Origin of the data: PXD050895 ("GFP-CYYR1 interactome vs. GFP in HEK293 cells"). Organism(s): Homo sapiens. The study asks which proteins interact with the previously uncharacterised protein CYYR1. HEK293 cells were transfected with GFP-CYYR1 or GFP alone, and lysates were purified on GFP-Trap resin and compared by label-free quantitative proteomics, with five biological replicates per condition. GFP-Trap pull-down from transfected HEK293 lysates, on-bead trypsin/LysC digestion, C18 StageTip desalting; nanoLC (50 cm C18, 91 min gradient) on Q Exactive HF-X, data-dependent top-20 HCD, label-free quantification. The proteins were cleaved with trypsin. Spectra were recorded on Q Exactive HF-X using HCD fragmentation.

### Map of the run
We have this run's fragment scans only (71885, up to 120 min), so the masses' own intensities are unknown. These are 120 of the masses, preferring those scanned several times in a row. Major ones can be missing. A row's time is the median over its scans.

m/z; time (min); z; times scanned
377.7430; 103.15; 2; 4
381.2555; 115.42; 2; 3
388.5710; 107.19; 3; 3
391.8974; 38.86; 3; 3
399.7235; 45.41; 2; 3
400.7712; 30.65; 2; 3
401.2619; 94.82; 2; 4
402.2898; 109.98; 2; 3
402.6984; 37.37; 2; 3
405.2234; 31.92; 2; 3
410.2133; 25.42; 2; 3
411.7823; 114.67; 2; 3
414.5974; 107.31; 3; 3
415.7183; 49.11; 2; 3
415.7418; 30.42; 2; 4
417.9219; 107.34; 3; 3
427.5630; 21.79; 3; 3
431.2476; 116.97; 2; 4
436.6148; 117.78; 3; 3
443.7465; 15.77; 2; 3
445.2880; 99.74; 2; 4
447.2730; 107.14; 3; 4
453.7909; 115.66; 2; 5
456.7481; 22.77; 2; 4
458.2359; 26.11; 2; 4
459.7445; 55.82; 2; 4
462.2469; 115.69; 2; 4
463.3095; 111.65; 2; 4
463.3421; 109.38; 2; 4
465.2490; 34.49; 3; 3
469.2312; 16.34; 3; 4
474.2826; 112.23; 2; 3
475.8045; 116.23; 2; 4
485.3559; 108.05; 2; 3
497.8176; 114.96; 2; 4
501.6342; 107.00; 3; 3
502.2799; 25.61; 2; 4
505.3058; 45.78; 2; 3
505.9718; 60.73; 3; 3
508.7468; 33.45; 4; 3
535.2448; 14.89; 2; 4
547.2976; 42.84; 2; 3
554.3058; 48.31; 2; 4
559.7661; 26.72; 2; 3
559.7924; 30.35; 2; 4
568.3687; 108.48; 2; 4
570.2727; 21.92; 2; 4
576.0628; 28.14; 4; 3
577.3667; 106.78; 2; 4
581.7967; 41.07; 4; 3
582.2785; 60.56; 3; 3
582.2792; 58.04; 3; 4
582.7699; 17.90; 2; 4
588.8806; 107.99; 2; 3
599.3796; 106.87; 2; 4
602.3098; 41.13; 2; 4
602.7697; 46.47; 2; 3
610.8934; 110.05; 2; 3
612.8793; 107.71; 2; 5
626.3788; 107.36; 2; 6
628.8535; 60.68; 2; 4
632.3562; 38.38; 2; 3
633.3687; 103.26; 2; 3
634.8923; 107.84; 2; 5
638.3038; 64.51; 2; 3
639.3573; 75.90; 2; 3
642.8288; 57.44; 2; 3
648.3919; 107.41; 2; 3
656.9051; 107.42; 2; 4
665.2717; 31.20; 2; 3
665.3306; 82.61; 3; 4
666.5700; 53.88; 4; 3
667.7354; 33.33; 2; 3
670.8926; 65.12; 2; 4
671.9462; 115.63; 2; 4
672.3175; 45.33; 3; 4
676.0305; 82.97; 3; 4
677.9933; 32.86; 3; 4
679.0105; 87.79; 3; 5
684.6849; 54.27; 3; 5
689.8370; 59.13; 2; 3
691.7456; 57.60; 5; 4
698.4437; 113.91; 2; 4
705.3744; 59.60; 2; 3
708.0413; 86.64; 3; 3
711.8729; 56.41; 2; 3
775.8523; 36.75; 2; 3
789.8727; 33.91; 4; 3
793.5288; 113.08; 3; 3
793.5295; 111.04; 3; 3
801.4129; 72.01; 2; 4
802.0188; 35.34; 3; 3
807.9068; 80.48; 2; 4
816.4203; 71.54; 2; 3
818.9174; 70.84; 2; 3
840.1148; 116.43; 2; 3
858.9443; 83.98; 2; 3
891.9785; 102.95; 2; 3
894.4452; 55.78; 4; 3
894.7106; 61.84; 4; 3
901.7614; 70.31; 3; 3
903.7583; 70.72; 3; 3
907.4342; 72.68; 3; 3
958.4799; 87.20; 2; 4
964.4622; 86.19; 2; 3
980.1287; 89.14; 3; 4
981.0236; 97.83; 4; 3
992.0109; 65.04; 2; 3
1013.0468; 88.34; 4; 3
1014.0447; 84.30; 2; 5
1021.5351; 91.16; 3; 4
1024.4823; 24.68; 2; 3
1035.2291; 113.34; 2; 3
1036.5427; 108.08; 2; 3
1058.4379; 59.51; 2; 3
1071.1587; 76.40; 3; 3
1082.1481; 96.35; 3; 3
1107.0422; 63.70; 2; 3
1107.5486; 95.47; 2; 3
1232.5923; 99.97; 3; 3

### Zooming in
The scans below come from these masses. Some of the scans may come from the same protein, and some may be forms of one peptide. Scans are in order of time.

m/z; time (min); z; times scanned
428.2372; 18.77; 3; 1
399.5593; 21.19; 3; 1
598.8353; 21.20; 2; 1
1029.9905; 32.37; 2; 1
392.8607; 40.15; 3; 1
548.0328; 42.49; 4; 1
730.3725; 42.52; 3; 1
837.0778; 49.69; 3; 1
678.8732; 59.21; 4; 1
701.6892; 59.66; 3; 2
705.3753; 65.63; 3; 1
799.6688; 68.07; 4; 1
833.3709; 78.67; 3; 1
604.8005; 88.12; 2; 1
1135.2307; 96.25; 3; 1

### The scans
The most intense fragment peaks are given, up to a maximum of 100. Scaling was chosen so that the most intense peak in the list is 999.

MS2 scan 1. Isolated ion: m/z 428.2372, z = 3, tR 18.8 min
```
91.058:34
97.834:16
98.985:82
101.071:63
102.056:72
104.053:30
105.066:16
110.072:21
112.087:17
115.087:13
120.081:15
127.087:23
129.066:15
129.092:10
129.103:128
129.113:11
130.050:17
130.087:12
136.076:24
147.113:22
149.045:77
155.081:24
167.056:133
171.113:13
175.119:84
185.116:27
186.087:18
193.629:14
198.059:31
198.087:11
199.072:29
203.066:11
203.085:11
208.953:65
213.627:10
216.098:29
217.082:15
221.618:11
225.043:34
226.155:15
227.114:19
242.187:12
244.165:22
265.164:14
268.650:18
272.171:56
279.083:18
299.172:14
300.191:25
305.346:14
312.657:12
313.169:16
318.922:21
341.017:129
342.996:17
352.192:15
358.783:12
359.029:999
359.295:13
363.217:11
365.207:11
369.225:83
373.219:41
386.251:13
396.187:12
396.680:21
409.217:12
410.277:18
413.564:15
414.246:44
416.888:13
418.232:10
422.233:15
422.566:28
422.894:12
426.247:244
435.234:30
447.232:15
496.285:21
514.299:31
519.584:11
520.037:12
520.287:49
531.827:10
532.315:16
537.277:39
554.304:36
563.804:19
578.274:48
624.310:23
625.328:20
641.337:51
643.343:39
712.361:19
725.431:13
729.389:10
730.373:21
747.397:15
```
ID: SRGIPNERPTR 0.90
From: Enhancer of mRNA-decapping protein 3 (EDC3, Q96F86)
Labelled peaks:
y1 175.12
y3 373.22
y4(2+) 265.16
y7(2+) 435.23
y9(2+) 520.29
b4 414.25
y5-17 641.34
b2-17 227.11
b8-17(2+) 447.23
a4 386.25
prec-18(3+) 422.23
prec-17(3+) 422.57
imm E 102.06
imm R-17 112.09
imm R 129.11
Probable co-eluting peptide: KLGQSESQGPPR (3+, m/z 428.56): b2 242.19, y2 272.17, y3 369.23, y4 426.25, b5 514.30, y5 554.30, b6 643.34, b7 730.37

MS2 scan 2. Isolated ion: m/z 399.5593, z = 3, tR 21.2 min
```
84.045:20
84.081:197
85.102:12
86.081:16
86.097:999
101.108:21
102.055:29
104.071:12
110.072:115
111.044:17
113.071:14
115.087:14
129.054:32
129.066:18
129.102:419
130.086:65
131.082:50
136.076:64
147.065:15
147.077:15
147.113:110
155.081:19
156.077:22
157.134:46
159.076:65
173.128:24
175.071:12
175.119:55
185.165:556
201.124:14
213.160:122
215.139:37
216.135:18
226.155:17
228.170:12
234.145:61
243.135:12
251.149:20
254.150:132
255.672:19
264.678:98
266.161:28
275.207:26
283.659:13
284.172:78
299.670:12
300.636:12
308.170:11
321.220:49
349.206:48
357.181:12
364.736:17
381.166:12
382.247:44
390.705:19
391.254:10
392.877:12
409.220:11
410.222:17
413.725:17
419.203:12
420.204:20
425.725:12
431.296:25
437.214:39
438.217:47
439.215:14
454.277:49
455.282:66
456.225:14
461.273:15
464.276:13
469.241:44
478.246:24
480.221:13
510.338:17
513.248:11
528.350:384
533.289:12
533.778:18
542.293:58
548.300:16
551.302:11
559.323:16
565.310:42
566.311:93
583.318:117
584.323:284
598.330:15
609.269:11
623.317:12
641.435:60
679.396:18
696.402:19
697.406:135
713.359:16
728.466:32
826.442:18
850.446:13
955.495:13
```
ID: IKELDHNISK 0.99
From: Structural maintenance of chromosomes protein 2 (SMC2, O95347)
Labelled peaks:
y1 147.11
y2 234.15
y4 461.27
y5 598.33
y5(2+) 299.67
y6 713.36
y6(2+) 357.18
y7 826.44
y7(2+) 413.73
y8(2+) 478.25
y9(2+) 542.29
b7 850.45
b7(2+) 425.73
y1-18 129.10
y1-17 130.09
y2-18 216.14
y8-18(2+) 469.24
y9-18(2+) 533.29
y9-17(2+) 533.78
int(LDHN) 480.22
imm E-18 84.05
imm K-17 84.08
imm L/I 86.10
imm K 101.11
imm E 102.06
imm H 110.07

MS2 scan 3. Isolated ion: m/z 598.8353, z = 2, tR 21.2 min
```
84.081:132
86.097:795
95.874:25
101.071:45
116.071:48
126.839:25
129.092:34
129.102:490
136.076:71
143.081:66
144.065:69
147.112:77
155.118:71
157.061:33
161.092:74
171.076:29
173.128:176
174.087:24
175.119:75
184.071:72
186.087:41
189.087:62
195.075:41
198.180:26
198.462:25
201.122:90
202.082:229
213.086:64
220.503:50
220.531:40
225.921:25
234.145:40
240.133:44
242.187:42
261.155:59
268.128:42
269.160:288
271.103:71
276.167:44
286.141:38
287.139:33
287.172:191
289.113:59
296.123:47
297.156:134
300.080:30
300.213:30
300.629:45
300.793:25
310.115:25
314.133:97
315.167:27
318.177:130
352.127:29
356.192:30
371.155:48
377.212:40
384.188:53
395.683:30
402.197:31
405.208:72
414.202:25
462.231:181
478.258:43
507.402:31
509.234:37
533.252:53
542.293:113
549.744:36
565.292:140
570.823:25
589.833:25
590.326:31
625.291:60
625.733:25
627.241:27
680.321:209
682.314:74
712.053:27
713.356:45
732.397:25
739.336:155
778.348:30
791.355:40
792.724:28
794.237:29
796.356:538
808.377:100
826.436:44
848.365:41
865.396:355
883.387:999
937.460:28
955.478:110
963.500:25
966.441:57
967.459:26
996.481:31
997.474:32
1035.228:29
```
Same neutral mass as scan 2, in a different charge state and at about the same time. The peaks in common include scan 2's y1, y2, y6, y7 and y9(2+).
ID: IKELDHNISK 0.99
From: Structural maintenance of chromosomes protein 2 (SMC2, O95347)
Labelled peaks:
y1 147.11
y2 234.15
y6 713.36
y7 826.44
y8 955.48
y9(2+) 542.29
b2 242.19
y1-18 129.10
y7-17(2+) 405.21
y8-18 937.46
prec-18(2+) 589.83
prec-17(2+) 590.33
imm K-17 84.08
imm L/I 86.10
Probable co-eluting peptide: GGSISGGGYGSGGGK (2+, m/z 599.28): b3 202.08, y3 261.16, b4 315.17, y4 318.18, b5 402.20, y6 462.23, y7 625.29, y8 682.31, y9 739.34, y10 796.36, y11 883.39

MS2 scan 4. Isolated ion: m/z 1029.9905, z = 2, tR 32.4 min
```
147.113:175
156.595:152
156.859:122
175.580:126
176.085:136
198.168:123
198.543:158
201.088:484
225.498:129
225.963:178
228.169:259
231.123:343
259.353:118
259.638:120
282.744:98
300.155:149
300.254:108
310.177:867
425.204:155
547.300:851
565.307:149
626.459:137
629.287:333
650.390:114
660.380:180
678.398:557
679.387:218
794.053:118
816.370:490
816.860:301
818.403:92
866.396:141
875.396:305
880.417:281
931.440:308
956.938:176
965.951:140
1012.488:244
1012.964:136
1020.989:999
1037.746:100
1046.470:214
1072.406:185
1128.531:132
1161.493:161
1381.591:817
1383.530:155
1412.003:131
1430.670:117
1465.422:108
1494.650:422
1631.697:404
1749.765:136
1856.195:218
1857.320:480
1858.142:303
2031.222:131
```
ID: EAVKHIGYDDSSKGFDYK 0.99
From: S-adenosylmethionine synthase isoform type-2 (MAT2A, P31153)
Labelled peaks:
y1 147.11
y2 310.18
y3 425.20
y5 629.29
y8 931.44
y9 1046.47
y10 1161.49
y12 1381.59
y13 1494.65
y14(2+) 816.37
y15(2+) 880.42
b2 201.09
b3 300.16
b5 565.31
b6 678.40
b10 1128.53
b13 1430.67
b16(2+) 875.40
b17(2+) 956.94
b5-18 547.30
b6-18 660.38
b16-18(2+) 866.40
prec-18(2+) 1020.99
int(VK) 228.17

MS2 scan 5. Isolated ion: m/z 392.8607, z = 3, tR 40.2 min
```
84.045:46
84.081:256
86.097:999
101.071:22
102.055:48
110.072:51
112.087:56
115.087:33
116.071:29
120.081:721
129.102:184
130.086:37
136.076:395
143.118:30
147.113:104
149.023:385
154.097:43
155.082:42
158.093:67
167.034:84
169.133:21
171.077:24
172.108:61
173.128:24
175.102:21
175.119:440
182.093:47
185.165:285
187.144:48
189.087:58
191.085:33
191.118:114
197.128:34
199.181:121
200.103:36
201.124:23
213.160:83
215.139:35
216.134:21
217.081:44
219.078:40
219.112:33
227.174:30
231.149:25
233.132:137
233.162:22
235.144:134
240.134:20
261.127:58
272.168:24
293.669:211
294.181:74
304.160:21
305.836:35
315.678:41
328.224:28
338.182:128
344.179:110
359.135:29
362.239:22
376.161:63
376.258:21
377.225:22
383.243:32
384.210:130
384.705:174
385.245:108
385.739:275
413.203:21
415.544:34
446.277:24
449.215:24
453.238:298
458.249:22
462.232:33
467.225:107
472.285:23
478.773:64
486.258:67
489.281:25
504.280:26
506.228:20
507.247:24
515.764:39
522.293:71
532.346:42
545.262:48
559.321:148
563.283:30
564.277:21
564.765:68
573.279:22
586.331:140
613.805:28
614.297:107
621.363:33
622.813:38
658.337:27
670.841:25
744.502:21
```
ID: KEGFTFEYR 0.99
From: CCR4-NOT transcription complex subunit 3 (CNOT3, O75175)
Labelled peaks:
y1 175.12
y2 338.18
y3 467.23
y4 614.30
b4 462.23
b5 563.28
y1-17 158.09
y3-18 449.22
b2-18 240.13
imm E-18 84.05
imm K-17 84.08
imm E 102.06
imm R-17 112.09
imm F 120.08
imm Y 136.08

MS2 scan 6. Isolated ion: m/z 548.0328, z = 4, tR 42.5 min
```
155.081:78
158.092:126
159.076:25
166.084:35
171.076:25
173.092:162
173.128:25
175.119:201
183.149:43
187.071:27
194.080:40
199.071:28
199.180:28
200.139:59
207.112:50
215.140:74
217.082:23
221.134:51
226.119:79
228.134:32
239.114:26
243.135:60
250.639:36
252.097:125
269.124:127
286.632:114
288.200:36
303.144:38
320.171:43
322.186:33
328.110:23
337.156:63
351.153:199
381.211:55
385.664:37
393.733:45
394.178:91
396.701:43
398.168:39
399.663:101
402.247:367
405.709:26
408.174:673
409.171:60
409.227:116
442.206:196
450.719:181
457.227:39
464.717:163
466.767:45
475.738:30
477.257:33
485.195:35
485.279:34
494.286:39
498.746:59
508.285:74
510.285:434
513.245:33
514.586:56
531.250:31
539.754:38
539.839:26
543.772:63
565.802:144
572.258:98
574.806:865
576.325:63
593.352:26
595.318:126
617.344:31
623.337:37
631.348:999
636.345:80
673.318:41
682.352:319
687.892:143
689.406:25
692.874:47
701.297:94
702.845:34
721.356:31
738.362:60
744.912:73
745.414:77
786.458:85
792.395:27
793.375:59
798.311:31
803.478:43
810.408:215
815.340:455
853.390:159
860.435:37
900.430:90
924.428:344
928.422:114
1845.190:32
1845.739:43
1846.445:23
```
ID: YRHDENILESEPIVYRR 0.99
From: Enhancer of mRNA-decapping protein 3 (EDC3, Q96F86)
Labelled peaks:
y1 175.12
y3 494.29
y4 593.35
y6 803.48
y6(2+) 402.25
y7(2+) 466.77
y8(2+) 510.29
y9(2+) 574.81
y10(2+) 631.35
y11(2+) 687.89
y12(2+) 744.91
b2 320.17
b3 457.23
b4 572.26
b4(2+) 286.63
b5 701.30
b5(2+) 351.15
b6 815.34
b6(2+) 408.17
b7 928.42
b7(2+) 464.72
y1-17 158.09
y3-17 477.26
y4-17 576.33
y5-17 689.41
y6-17 786.46
y6-17(2+) 393.73
y9-18(2+) 565.80
b2-17 303.14
b6-17 798.31
b6-17(2+) 399.66
a7 900.43
prec-17(4+) 543.77
int(ES-18) 199.07
int(NI-28) 200.14
int(LE-28) 215.14
int(ES) 217.08
int(NI) 228.13
int(LE) 243.14
y12(2+)+i 745.41
Probable co-eluting peptide: ATADDELSFK (2+, m/z 548.76): b2 173.09, y3 381.21, y5 623.34, y6 738.36, y7 853.39, y8 924.43

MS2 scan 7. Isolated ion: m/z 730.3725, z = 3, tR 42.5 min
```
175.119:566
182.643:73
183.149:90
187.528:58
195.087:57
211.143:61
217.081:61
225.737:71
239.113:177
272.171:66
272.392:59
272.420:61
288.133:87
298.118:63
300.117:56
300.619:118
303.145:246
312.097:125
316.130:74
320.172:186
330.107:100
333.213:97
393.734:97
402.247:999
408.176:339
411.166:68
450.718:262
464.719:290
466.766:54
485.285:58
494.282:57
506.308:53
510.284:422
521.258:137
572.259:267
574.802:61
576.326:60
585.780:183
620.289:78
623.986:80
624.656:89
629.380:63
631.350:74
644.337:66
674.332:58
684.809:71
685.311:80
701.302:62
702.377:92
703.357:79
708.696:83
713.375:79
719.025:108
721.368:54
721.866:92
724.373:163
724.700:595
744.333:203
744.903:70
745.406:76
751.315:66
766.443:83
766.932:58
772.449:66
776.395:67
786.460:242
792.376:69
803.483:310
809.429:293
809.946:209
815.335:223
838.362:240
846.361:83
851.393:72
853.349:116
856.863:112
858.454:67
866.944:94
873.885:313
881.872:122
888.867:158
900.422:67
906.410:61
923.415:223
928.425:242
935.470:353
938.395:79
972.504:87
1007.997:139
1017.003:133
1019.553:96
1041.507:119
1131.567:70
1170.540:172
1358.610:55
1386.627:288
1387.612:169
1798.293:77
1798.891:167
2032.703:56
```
The same neutral mass as scan 6, at another charge and at about the same time. Recurring here: scan 6's y3, y6, y6(2+), y7(2+), y8(2+), y9(2+), y10(2+) and y12(2+).
ID: YRHDENILESEPIVYRR 0.99
From: Enhancer of mRNA-decapping protein 3 (EDC3, Q96F86)
Labelled peaks:
y1 175.12
y3 494.28
y6 803.48
y6(2+) 402.25
y7(2+) 466.77
y8 1019.55
y8(2+) 510.28
y9(2+) 574.80
y10(2+) 631.35
y12(2+) 744.90
y13(2+) 809.43
y14(2+) 866.94
y15(2+) 935.47
y15(3+) 623.99
b2 320.17
b4 572.26
b5 701.30
b6 815.34
b6(2+) 408.18
b7 928.43
b7(2+) 464.72
b8 1041.51
b8(2+) 521.26
b9 1170.54
b9(2+) 585.78
b11 1386.63
b16(2+) 1008.00
y4-17 576.33
y6-17 786.46
y6-17(2+) 393.73
y9-17 1131.57
b2-17 303.15
b10-18(2+) 620.29
b11-18(2+) 684.81
b11-17(2+) 685.31
prec-18(3+) 724.37
prec-17(3+) 724.70
int(PI-28) 183.15
int(PI) 211.14
int(ES) 217.08
y12(2+)+i 745.41

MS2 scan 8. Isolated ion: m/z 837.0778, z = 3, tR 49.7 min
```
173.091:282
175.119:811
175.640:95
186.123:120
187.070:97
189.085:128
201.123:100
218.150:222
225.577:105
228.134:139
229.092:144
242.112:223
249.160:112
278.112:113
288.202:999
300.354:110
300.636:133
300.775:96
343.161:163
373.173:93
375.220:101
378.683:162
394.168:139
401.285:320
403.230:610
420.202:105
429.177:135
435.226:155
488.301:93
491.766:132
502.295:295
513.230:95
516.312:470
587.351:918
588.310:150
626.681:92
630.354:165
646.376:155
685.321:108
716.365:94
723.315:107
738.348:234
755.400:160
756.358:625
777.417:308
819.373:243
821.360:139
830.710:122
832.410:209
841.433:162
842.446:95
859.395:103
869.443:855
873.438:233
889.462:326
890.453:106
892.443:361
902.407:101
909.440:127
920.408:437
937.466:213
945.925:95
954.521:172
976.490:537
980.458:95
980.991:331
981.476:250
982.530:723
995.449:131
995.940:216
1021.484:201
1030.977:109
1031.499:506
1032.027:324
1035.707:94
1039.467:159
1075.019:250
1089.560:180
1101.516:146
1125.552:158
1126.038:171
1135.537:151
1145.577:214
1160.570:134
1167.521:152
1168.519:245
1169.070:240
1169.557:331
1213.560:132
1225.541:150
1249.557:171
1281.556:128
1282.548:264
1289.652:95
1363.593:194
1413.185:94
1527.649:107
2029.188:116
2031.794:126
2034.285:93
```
ID: ATSTSTSGAGDVGKEALSGGEASLVEK 0.99
From: MAP7 domain-containing protein 2 (MAP7D2, Q96T17)
Labelled peaks:
y3 375.22
y4 488.30
y6 646.38
y9 889.46
y10 976.49
y11 1089.56
y13 1289.65
y18(2+) 873.44
y20(2+) 937.47
y21(2+) 980.99
y22(2+) 1031.50
y23(2+) 1075.02
y24(2+) 1125.55
y25(2+) 1169.07
b2 173.09
b10 821.36
y25-17(2+) 1160.57
b3-18 242.11
b4-18 343.16
b20-17(2+) 859.40
Probable co-eluting peptide: TSRPENAIIYNNNEDFQVGQAK (3+, m/z 836.74): b2 189.09, y2 218.15, y4 403.23, y5 502.30, y6 630.35, b6 685.32, b7 756.36, y7 777.42, b8 869.44, y8 892.44, b9 982.53, y9 1021.48, y10 1135.54

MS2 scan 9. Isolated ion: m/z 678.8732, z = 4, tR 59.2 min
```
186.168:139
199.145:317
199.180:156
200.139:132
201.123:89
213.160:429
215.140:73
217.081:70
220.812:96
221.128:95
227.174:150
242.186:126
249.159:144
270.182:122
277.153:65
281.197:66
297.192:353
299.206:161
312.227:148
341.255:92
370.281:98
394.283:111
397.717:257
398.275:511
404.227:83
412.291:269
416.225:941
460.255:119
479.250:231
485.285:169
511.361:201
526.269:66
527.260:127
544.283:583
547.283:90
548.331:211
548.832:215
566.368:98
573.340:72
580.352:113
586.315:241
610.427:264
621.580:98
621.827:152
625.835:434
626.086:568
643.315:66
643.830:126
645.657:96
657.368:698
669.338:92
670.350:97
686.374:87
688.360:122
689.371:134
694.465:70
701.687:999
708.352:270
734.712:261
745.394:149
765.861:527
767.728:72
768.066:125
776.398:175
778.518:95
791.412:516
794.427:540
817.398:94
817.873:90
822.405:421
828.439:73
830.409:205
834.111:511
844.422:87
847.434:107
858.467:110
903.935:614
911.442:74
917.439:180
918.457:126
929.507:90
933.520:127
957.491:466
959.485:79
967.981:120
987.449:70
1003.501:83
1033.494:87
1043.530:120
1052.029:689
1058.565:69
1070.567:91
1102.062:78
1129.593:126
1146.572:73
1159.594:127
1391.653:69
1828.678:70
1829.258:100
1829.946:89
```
ID: VIKAVVPAKYLDEDTIYHLQPSGR 0.99
From: S-adenosylmethionine synthase isoform type-2 (MAT2A, P31153)
Labelled peaks:
y4 416.23
y5 544.28
y6 657.37
y7 794.43
y7(2+) 397.72
y8 957.49
y8(2+) 479.25
y9 1070.57
y10(2+) 586.32
y11(2+) 643.83
y12(2+) 708.35
y13(2+) 765.86
y14(2+) 822.41
y15(2+) 903.94
y16(2+) 967.98
y16(3+) 645.66
y17(2+) 1003.50
y17(3+) 669.34
y18(2+) 1052.03
y18(3+) 701.69
y19(3+) 734.71
y20(3+) 767.73
y21(3+) 791.41
y22(3+) 834.11
y22(4+) 625.84
b2 213.16
b3 341.26
b4 412.29
b5 511.36
b6 610.43
b8 778.52
y5-18 526.27
y5-17 527.26
b4-18 394.28
int(VV) 199.15
int(KA) 200.14
int(TI) 215.14
int(DT) 217.08
int(IK) 242.19
int(YL-28) 249.16
int(AVV) 270.18
int(YL) 277.15
int(PAK) 297.19
int(KAV) 299.21
int(KAVV) 398.28
int(PAKY) 460.26
int(PAKYL) 573.34
y22(4+)+i 626.09
y20(3+)+i 768.07
Probable co-eluting peptide: LLAEALNQVTQR (2+, m/z 678.39): b2 227.17, y3 404.23, y6 745.39, y9 1058.57, y10 1129.59

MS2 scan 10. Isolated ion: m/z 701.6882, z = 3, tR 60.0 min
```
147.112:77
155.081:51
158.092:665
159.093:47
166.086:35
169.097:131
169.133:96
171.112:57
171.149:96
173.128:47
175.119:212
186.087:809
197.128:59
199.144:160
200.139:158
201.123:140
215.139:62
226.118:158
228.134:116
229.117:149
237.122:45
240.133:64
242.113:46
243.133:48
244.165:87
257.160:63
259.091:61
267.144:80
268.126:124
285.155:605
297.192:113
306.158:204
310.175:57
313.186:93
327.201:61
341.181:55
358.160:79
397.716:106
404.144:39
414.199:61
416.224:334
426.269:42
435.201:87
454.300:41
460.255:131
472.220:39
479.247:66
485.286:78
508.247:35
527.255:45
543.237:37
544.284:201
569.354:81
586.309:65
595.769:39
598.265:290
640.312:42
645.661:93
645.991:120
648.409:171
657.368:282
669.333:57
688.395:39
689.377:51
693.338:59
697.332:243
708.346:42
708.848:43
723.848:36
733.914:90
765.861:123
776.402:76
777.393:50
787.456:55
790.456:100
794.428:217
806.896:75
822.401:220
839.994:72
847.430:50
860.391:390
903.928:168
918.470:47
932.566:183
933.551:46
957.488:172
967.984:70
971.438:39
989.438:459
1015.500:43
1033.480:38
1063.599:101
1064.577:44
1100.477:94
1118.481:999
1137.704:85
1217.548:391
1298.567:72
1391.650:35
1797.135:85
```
Compared with scan 9, this peptide measures about 609.42 Da lighter. Shared peaks include that scan's y10(2+), y12(2+), y13(2+), y14(2+), y15(2+), y16(2+), y16(3+) and y17(3+). Shifted by that mass: that scan's b8 to 169.10 (b2 here).
ID: PAKYLDEDTIYHLQPSGR 0.99
From: S-adenosylmethionine synthase isoform type-2 (MAT2A, P31153)
Labelled peaks:
y1 175.12
y4 416.22
y5 544.28
y6 657.37
y7 794.43
y7(2+) 397.72
y8 957.49
y8(2+) 479.25
y10(2+) 586.31
y12(2+) 708.35
y13(2+) 765.86
y14(2+) 822.40
y15(2+) 903.93
y16(2+) 967.98
y16(3+) 645.66
y17(3+) 669.33
b2 169.10
b3 297.19
b4 460.26
b9 1033.48
b12(2+) 723.85
y1-17 158.09
y5-17 527.26
y7-17 777.39
int(PSG) 242.11
int(LDE) 358.16
y16(3+)+i 645.99
y12(2+)+i 708.85

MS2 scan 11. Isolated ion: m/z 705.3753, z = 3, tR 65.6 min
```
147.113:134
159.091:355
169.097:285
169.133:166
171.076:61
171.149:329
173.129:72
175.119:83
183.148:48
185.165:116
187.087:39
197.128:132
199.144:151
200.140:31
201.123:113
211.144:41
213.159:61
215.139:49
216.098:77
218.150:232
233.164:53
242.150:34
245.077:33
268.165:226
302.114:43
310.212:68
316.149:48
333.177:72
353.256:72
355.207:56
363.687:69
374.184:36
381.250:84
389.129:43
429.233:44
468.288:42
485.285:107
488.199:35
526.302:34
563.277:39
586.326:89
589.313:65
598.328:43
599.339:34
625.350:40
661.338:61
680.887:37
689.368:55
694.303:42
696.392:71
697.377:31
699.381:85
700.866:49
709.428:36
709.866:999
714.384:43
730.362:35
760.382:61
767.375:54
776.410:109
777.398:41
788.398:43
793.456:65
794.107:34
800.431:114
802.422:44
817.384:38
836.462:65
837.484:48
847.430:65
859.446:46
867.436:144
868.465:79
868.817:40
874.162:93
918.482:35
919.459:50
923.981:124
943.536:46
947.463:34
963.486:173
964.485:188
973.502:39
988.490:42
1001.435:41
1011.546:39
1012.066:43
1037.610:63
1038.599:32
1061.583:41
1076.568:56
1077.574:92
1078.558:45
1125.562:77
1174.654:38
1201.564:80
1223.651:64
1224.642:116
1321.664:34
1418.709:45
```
ID: APVLSIDPPVHEVEQGIDAK 0.99
From: Enhancer of mRNA-decapping protein 3 (EDC3, Q96F86)
Labelled peaks:
y1 147.11
y2 218.15
y3 333.18
y7 760.38
y8 859.45
y9 988.49
y10 1125.56
y10(2+) 563.28
y11 1224.64
y12 1321.66
y12(2+) 661.34
y13 1418.71
y13(2+) 709.87
y14(2+) 767.38
y16(2+) 867.44
y17(2+) 923.98
y18(2+) 973.50
b2 169.10
b3 268.17
b4 381.25
b5 468.29
b7 696.39
b8 793.46
y2-18 200.14
y2-17 201.12
y3-17 316.15
y4-17 429.23
y13-18(2+) 700.87
a4 353.26
prec-18(3+) 699.38
int(PV-28) 169.13
int(VL-28) 185.17
int(PV) 197.13
int(VL) 213.16
int(PVL) 310.21
int(PVLSID) 625.35
Probable co-eluting peptide: SGAWDESGVFIYTTSNHIK (3+, m/z 704.67): b3 216.10, y5 598.33, y8 963.49, y9 1076.57

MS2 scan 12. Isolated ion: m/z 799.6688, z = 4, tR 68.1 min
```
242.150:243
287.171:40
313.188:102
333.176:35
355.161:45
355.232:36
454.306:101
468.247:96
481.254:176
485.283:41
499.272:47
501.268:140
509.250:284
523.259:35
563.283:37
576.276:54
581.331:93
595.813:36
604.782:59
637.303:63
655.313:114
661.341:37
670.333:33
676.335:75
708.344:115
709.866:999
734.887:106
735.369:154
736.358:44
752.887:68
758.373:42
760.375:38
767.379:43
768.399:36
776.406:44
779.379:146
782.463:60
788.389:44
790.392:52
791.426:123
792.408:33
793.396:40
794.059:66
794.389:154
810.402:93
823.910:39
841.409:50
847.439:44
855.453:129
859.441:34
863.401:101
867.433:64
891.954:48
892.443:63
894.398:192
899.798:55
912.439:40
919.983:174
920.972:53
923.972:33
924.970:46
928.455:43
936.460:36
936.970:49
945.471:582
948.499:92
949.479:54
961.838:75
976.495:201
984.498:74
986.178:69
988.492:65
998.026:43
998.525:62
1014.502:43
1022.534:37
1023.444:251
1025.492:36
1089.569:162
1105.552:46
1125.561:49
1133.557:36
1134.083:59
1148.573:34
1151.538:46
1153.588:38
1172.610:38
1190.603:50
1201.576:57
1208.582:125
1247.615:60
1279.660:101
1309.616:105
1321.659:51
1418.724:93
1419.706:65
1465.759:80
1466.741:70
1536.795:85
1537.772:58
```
Compared with scan 11, the neutral mass is about 1081.54 Da heavier. Recurring here: scan 11's y10(2+), y12, y12(2+), y13, y13(2+), y14(2+), y16(2+) and y17(2+).
ID: AAVAWANQNRAPVLSIDPPVHEVEQGIDAK 0.99
From: Enhancer of mRNA-decapping protein 3 (EDC3, Q96F86)
Labelled peaks:
y3 333.18
y7 760.38
y8 859.44
y9 988.49
y10 1125.56
y10(2+) 563.28
y12 1321.66
y12(2+) 661.34
y13 1418.72
y13(2+) 709.87
y14(2+) 767.38
y15(2+) 823.91
y16(2+) 867.43
y17(2+) 923.97
y25(3+) 899.80
y26(3+) 961.84
b3 242.15
b4 313.19
b5 499.27
b11 1153.59
y14-18(2+) 758.37
b5-18 481.25
b8-18 794.39

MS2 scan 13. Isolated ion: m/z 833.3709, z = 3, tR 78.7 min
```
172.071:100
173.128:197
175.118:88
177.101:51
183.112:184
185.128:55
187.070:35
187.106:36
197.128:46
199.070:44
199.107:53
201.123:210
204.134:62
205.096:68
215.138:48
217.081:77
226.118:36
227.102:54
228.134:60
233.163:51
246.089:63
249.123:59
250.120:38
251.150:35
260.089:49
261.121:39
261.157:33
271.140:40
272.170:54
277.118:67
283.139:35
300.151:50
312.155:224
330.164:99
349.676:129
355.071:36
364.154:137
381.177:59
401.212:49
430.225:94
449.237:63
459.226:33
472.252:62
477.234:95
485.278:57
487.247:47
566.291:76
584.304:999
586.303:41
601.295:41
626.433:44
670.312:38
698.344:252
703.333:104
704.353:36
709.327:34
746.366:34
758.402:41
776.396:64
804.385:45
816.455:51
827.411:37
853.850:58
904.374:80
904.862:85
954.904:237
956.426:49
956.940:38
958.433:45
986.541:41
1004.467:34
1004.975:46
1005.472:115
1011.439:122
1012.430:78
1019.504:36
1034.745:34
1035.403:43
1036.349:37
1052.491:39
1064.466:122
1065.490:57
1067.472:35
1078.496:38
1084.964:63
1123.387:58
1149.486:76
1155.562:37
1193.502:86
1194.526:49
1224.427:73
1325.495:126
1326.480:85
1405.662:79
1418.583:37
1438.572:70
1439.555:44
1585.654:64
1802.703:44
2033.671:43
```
ID: LSEFLTTSCCT[-18.0106]HLSFM[+15.9949]DPGPEGK 0.25; else LSEFLTTSCCTHLSFM[+15.9949]D[-18.0106]PGPEGK 0.20; else LSEFLTTS[-18.0106]CCTHLSFM[+15.9949]DPGPEGK 0.20; else LSEFLTTSCCTHLS[-18.0106]FM[+15.9949]DPGPEGK 0.15
From: Phosphorylase b kinase regulatory subunit alpha, skeletal muscle isoform (PHKA1, P46020), if the peptide is right
Labelled peaks, assuming the first:
y2 204.13
y4 430.23
y5 487.25
y6 584.30
y16(2+) 853.85
y17(2+) 904.37
y18(2+) 954.90
y19(2+) 1011.44
y20(2+) 1084.96
y21(2+) 1149.49
b2 201.12
b3 330.16
b4 477.23
y2-17 187.11
y6-18 566.29
b2-18 183.11
b3-18 312.16
b4-18 459.23
a2 173.13
a4 449.24
int(PGPE) 381.18

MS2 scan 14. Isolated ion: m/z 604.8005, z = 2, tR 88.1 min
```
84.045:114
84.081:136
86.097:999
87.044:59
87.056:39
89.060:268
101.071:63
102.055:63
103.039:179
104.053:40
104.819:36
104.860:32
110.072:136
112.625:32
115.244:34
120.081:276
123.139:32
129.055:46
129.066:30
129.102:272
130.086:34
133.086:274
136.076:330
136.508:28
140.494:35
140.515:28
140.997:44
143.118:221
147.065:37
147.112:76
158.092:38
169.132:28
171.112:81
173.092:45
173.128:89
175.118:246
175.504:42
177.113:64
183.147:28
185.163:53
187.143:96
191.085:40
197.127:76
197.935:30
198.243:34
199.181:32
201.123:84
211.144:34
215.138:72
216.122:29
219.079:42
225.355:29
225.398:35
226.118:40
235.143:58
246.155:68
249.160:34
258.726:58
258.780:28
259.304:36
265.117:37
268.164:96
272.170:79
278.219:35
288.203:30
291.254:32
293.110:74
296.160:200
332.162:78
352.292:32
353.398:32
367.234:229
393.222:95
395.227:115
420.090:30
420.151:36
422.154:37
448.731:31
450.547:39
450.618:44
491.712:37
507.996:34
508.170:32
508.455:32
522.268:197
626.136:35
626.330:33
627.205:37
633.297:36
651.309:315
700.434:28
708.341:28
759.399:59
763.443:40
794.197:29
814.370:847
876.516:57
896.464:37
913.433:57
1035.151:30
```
ID: [-17.0265]-QLAVYEEFAR 0.99
From: CCR4-NOT transcription complex subunit 1 (CNOT1, A5YKK6)
Labelled peaks:
y1 175.12
y2 246.16
y3 393.22
y4 522.27
y5 651.31
y6 814.37
y7 913.43
b3 296.16
b4 395.23
y1-17 158.09
y5-18 633.30
a1 84.05
a2 197.13
a3 268.16
a4 367.23
int(AV-28) 143.12
int(AV) 171.11
int(YE-28) 265.12
int(YE) 293.11
int(YEE) 422.15
imm L/I 86.10
imm Q 101.07
imm E 102.06
imm F 120.08
imm Y 136.08

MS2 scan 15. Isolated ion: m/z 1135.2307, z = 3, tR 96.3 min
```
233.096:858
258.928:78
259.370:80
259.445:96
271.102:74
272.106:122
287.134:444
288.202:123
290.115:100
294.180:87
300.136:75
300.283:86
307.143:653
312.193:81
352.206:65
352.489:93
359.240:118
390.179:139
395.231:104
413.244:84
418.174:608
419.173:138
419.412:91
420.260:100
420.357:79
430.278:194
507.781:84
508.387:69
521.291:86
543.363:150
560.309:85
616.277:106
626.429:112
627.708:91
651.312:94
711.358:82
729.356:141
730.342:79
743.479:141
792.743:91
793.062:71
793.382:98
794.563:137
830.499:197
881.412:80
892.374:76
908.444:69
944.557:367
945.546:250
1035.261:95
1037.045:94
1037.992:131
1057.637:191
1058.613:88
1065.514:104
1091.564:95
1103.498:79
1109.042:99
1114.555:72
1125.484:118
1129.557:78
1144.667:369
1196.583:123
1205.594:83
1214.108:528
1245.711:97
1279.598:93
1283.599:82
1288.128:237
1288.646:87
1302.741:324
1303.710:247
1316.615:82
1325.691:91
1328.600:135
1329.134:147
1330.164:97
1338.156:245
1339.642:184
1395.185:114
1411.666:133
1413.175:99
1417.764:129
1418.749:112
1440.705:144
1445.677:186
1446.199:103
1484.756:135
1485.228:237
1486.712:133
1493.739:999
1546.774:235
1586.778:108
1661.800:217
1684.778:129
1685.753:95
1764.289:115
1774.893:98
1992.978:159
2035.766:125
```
ID: MTGQPTITFPISHSMLDEDGTSLNSSILAALR 0.99
From: Phosphorylase b kinase regulatory subunit alpha, skeletal muscle isoform (PHKA1, P46020)
Labelled peaks:
y2 288.20
y3 359.24
y4 430.28
y5 543.36
y7 743.48
y8 830.50
y9 944.56
y10 1057.64
y11 1144.67
y12 1245.71
y13 1302.74
y14 1417.76
y17 1774.89
y19 1992.98
y20(2+) 1065.51
y21(2+) 1109.04
y23(2+) 1214.11
y25(2+) 1338.16
y28(2+) 1493.74
b2 233.10
b3 290.12
b4 418.17
b6 616.28
b7 729.36
y4-17 413.24
y23-17(2+) 1205.59
y28-18(2+) 1484.76
y28-17(2+) 1485.23
b3-18 272.11
b7-18 711.36
a4 390.18
prec-17(3+) 1129.56
int(TGQ) 287.13
int(PTI-18) 294.18
int(PTI) 312.19
int(PTITF) 560.31

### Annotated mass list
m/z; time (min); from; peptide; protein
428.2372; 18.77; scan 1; SRGIPNERPTR; EDC3
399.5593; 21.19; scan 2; IKELDHNISK; SMC2
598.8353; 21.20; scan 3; IKELDHNISK; SMC2
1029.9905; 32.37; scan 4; EAVKHIGYDDSSKGFDYK; MAT2A
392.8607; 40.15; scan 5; KEGFTFEYR; CNOT3
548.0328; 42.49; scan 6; YRHDENILESEPIVYRR; EDC3
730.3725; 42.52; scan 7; YRHDENILESEPIVYRR; EDC3
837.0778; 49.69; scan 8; ATSTSTSGAGDVGKEALSGGEASLVEK; MAP7D2
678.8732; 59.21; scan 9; VIKAVVPAKYLDEDTIYHLQPSGR; MAT2A
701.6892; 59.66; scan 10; PAKYLDEDTIYHLQPSGR; MAT2A
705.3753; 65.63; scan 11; APVLSIDPPVHEVEQGIDAK; EDC3
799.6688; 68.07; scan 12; AAVAWANQNRAPVLSIDPPVHEVEQGIDAK; EDC3
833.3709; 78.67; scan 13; LSEFLTTSCCT[-18.0106]HLSFM[+15.9949]DPGPEGK (only a guess); PHKA1, if the peptide is right
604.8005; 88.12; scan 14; [-17.0265]-QLAVYEEFAR; CNOT1
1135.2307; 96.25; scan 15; MTGQPTITFPISHSMLDEDGTSLNSSILAALR; PHKA1

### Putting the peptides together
- Scans 1, 6, 7, 11 and 12: 4 peptides of Enhancer of mRNA-decapping protein 3 (EDC3, Q96F86). These scans cover residues 233-260 and 427-456 of its 508 residues.
- Scans 4, 9 and 10: 3 peptides of S-adenosylmethionine synthase isoform type-2 (MAT2A, P31153). These scans cover residues 85-102 and 226-249 of its 395 residues.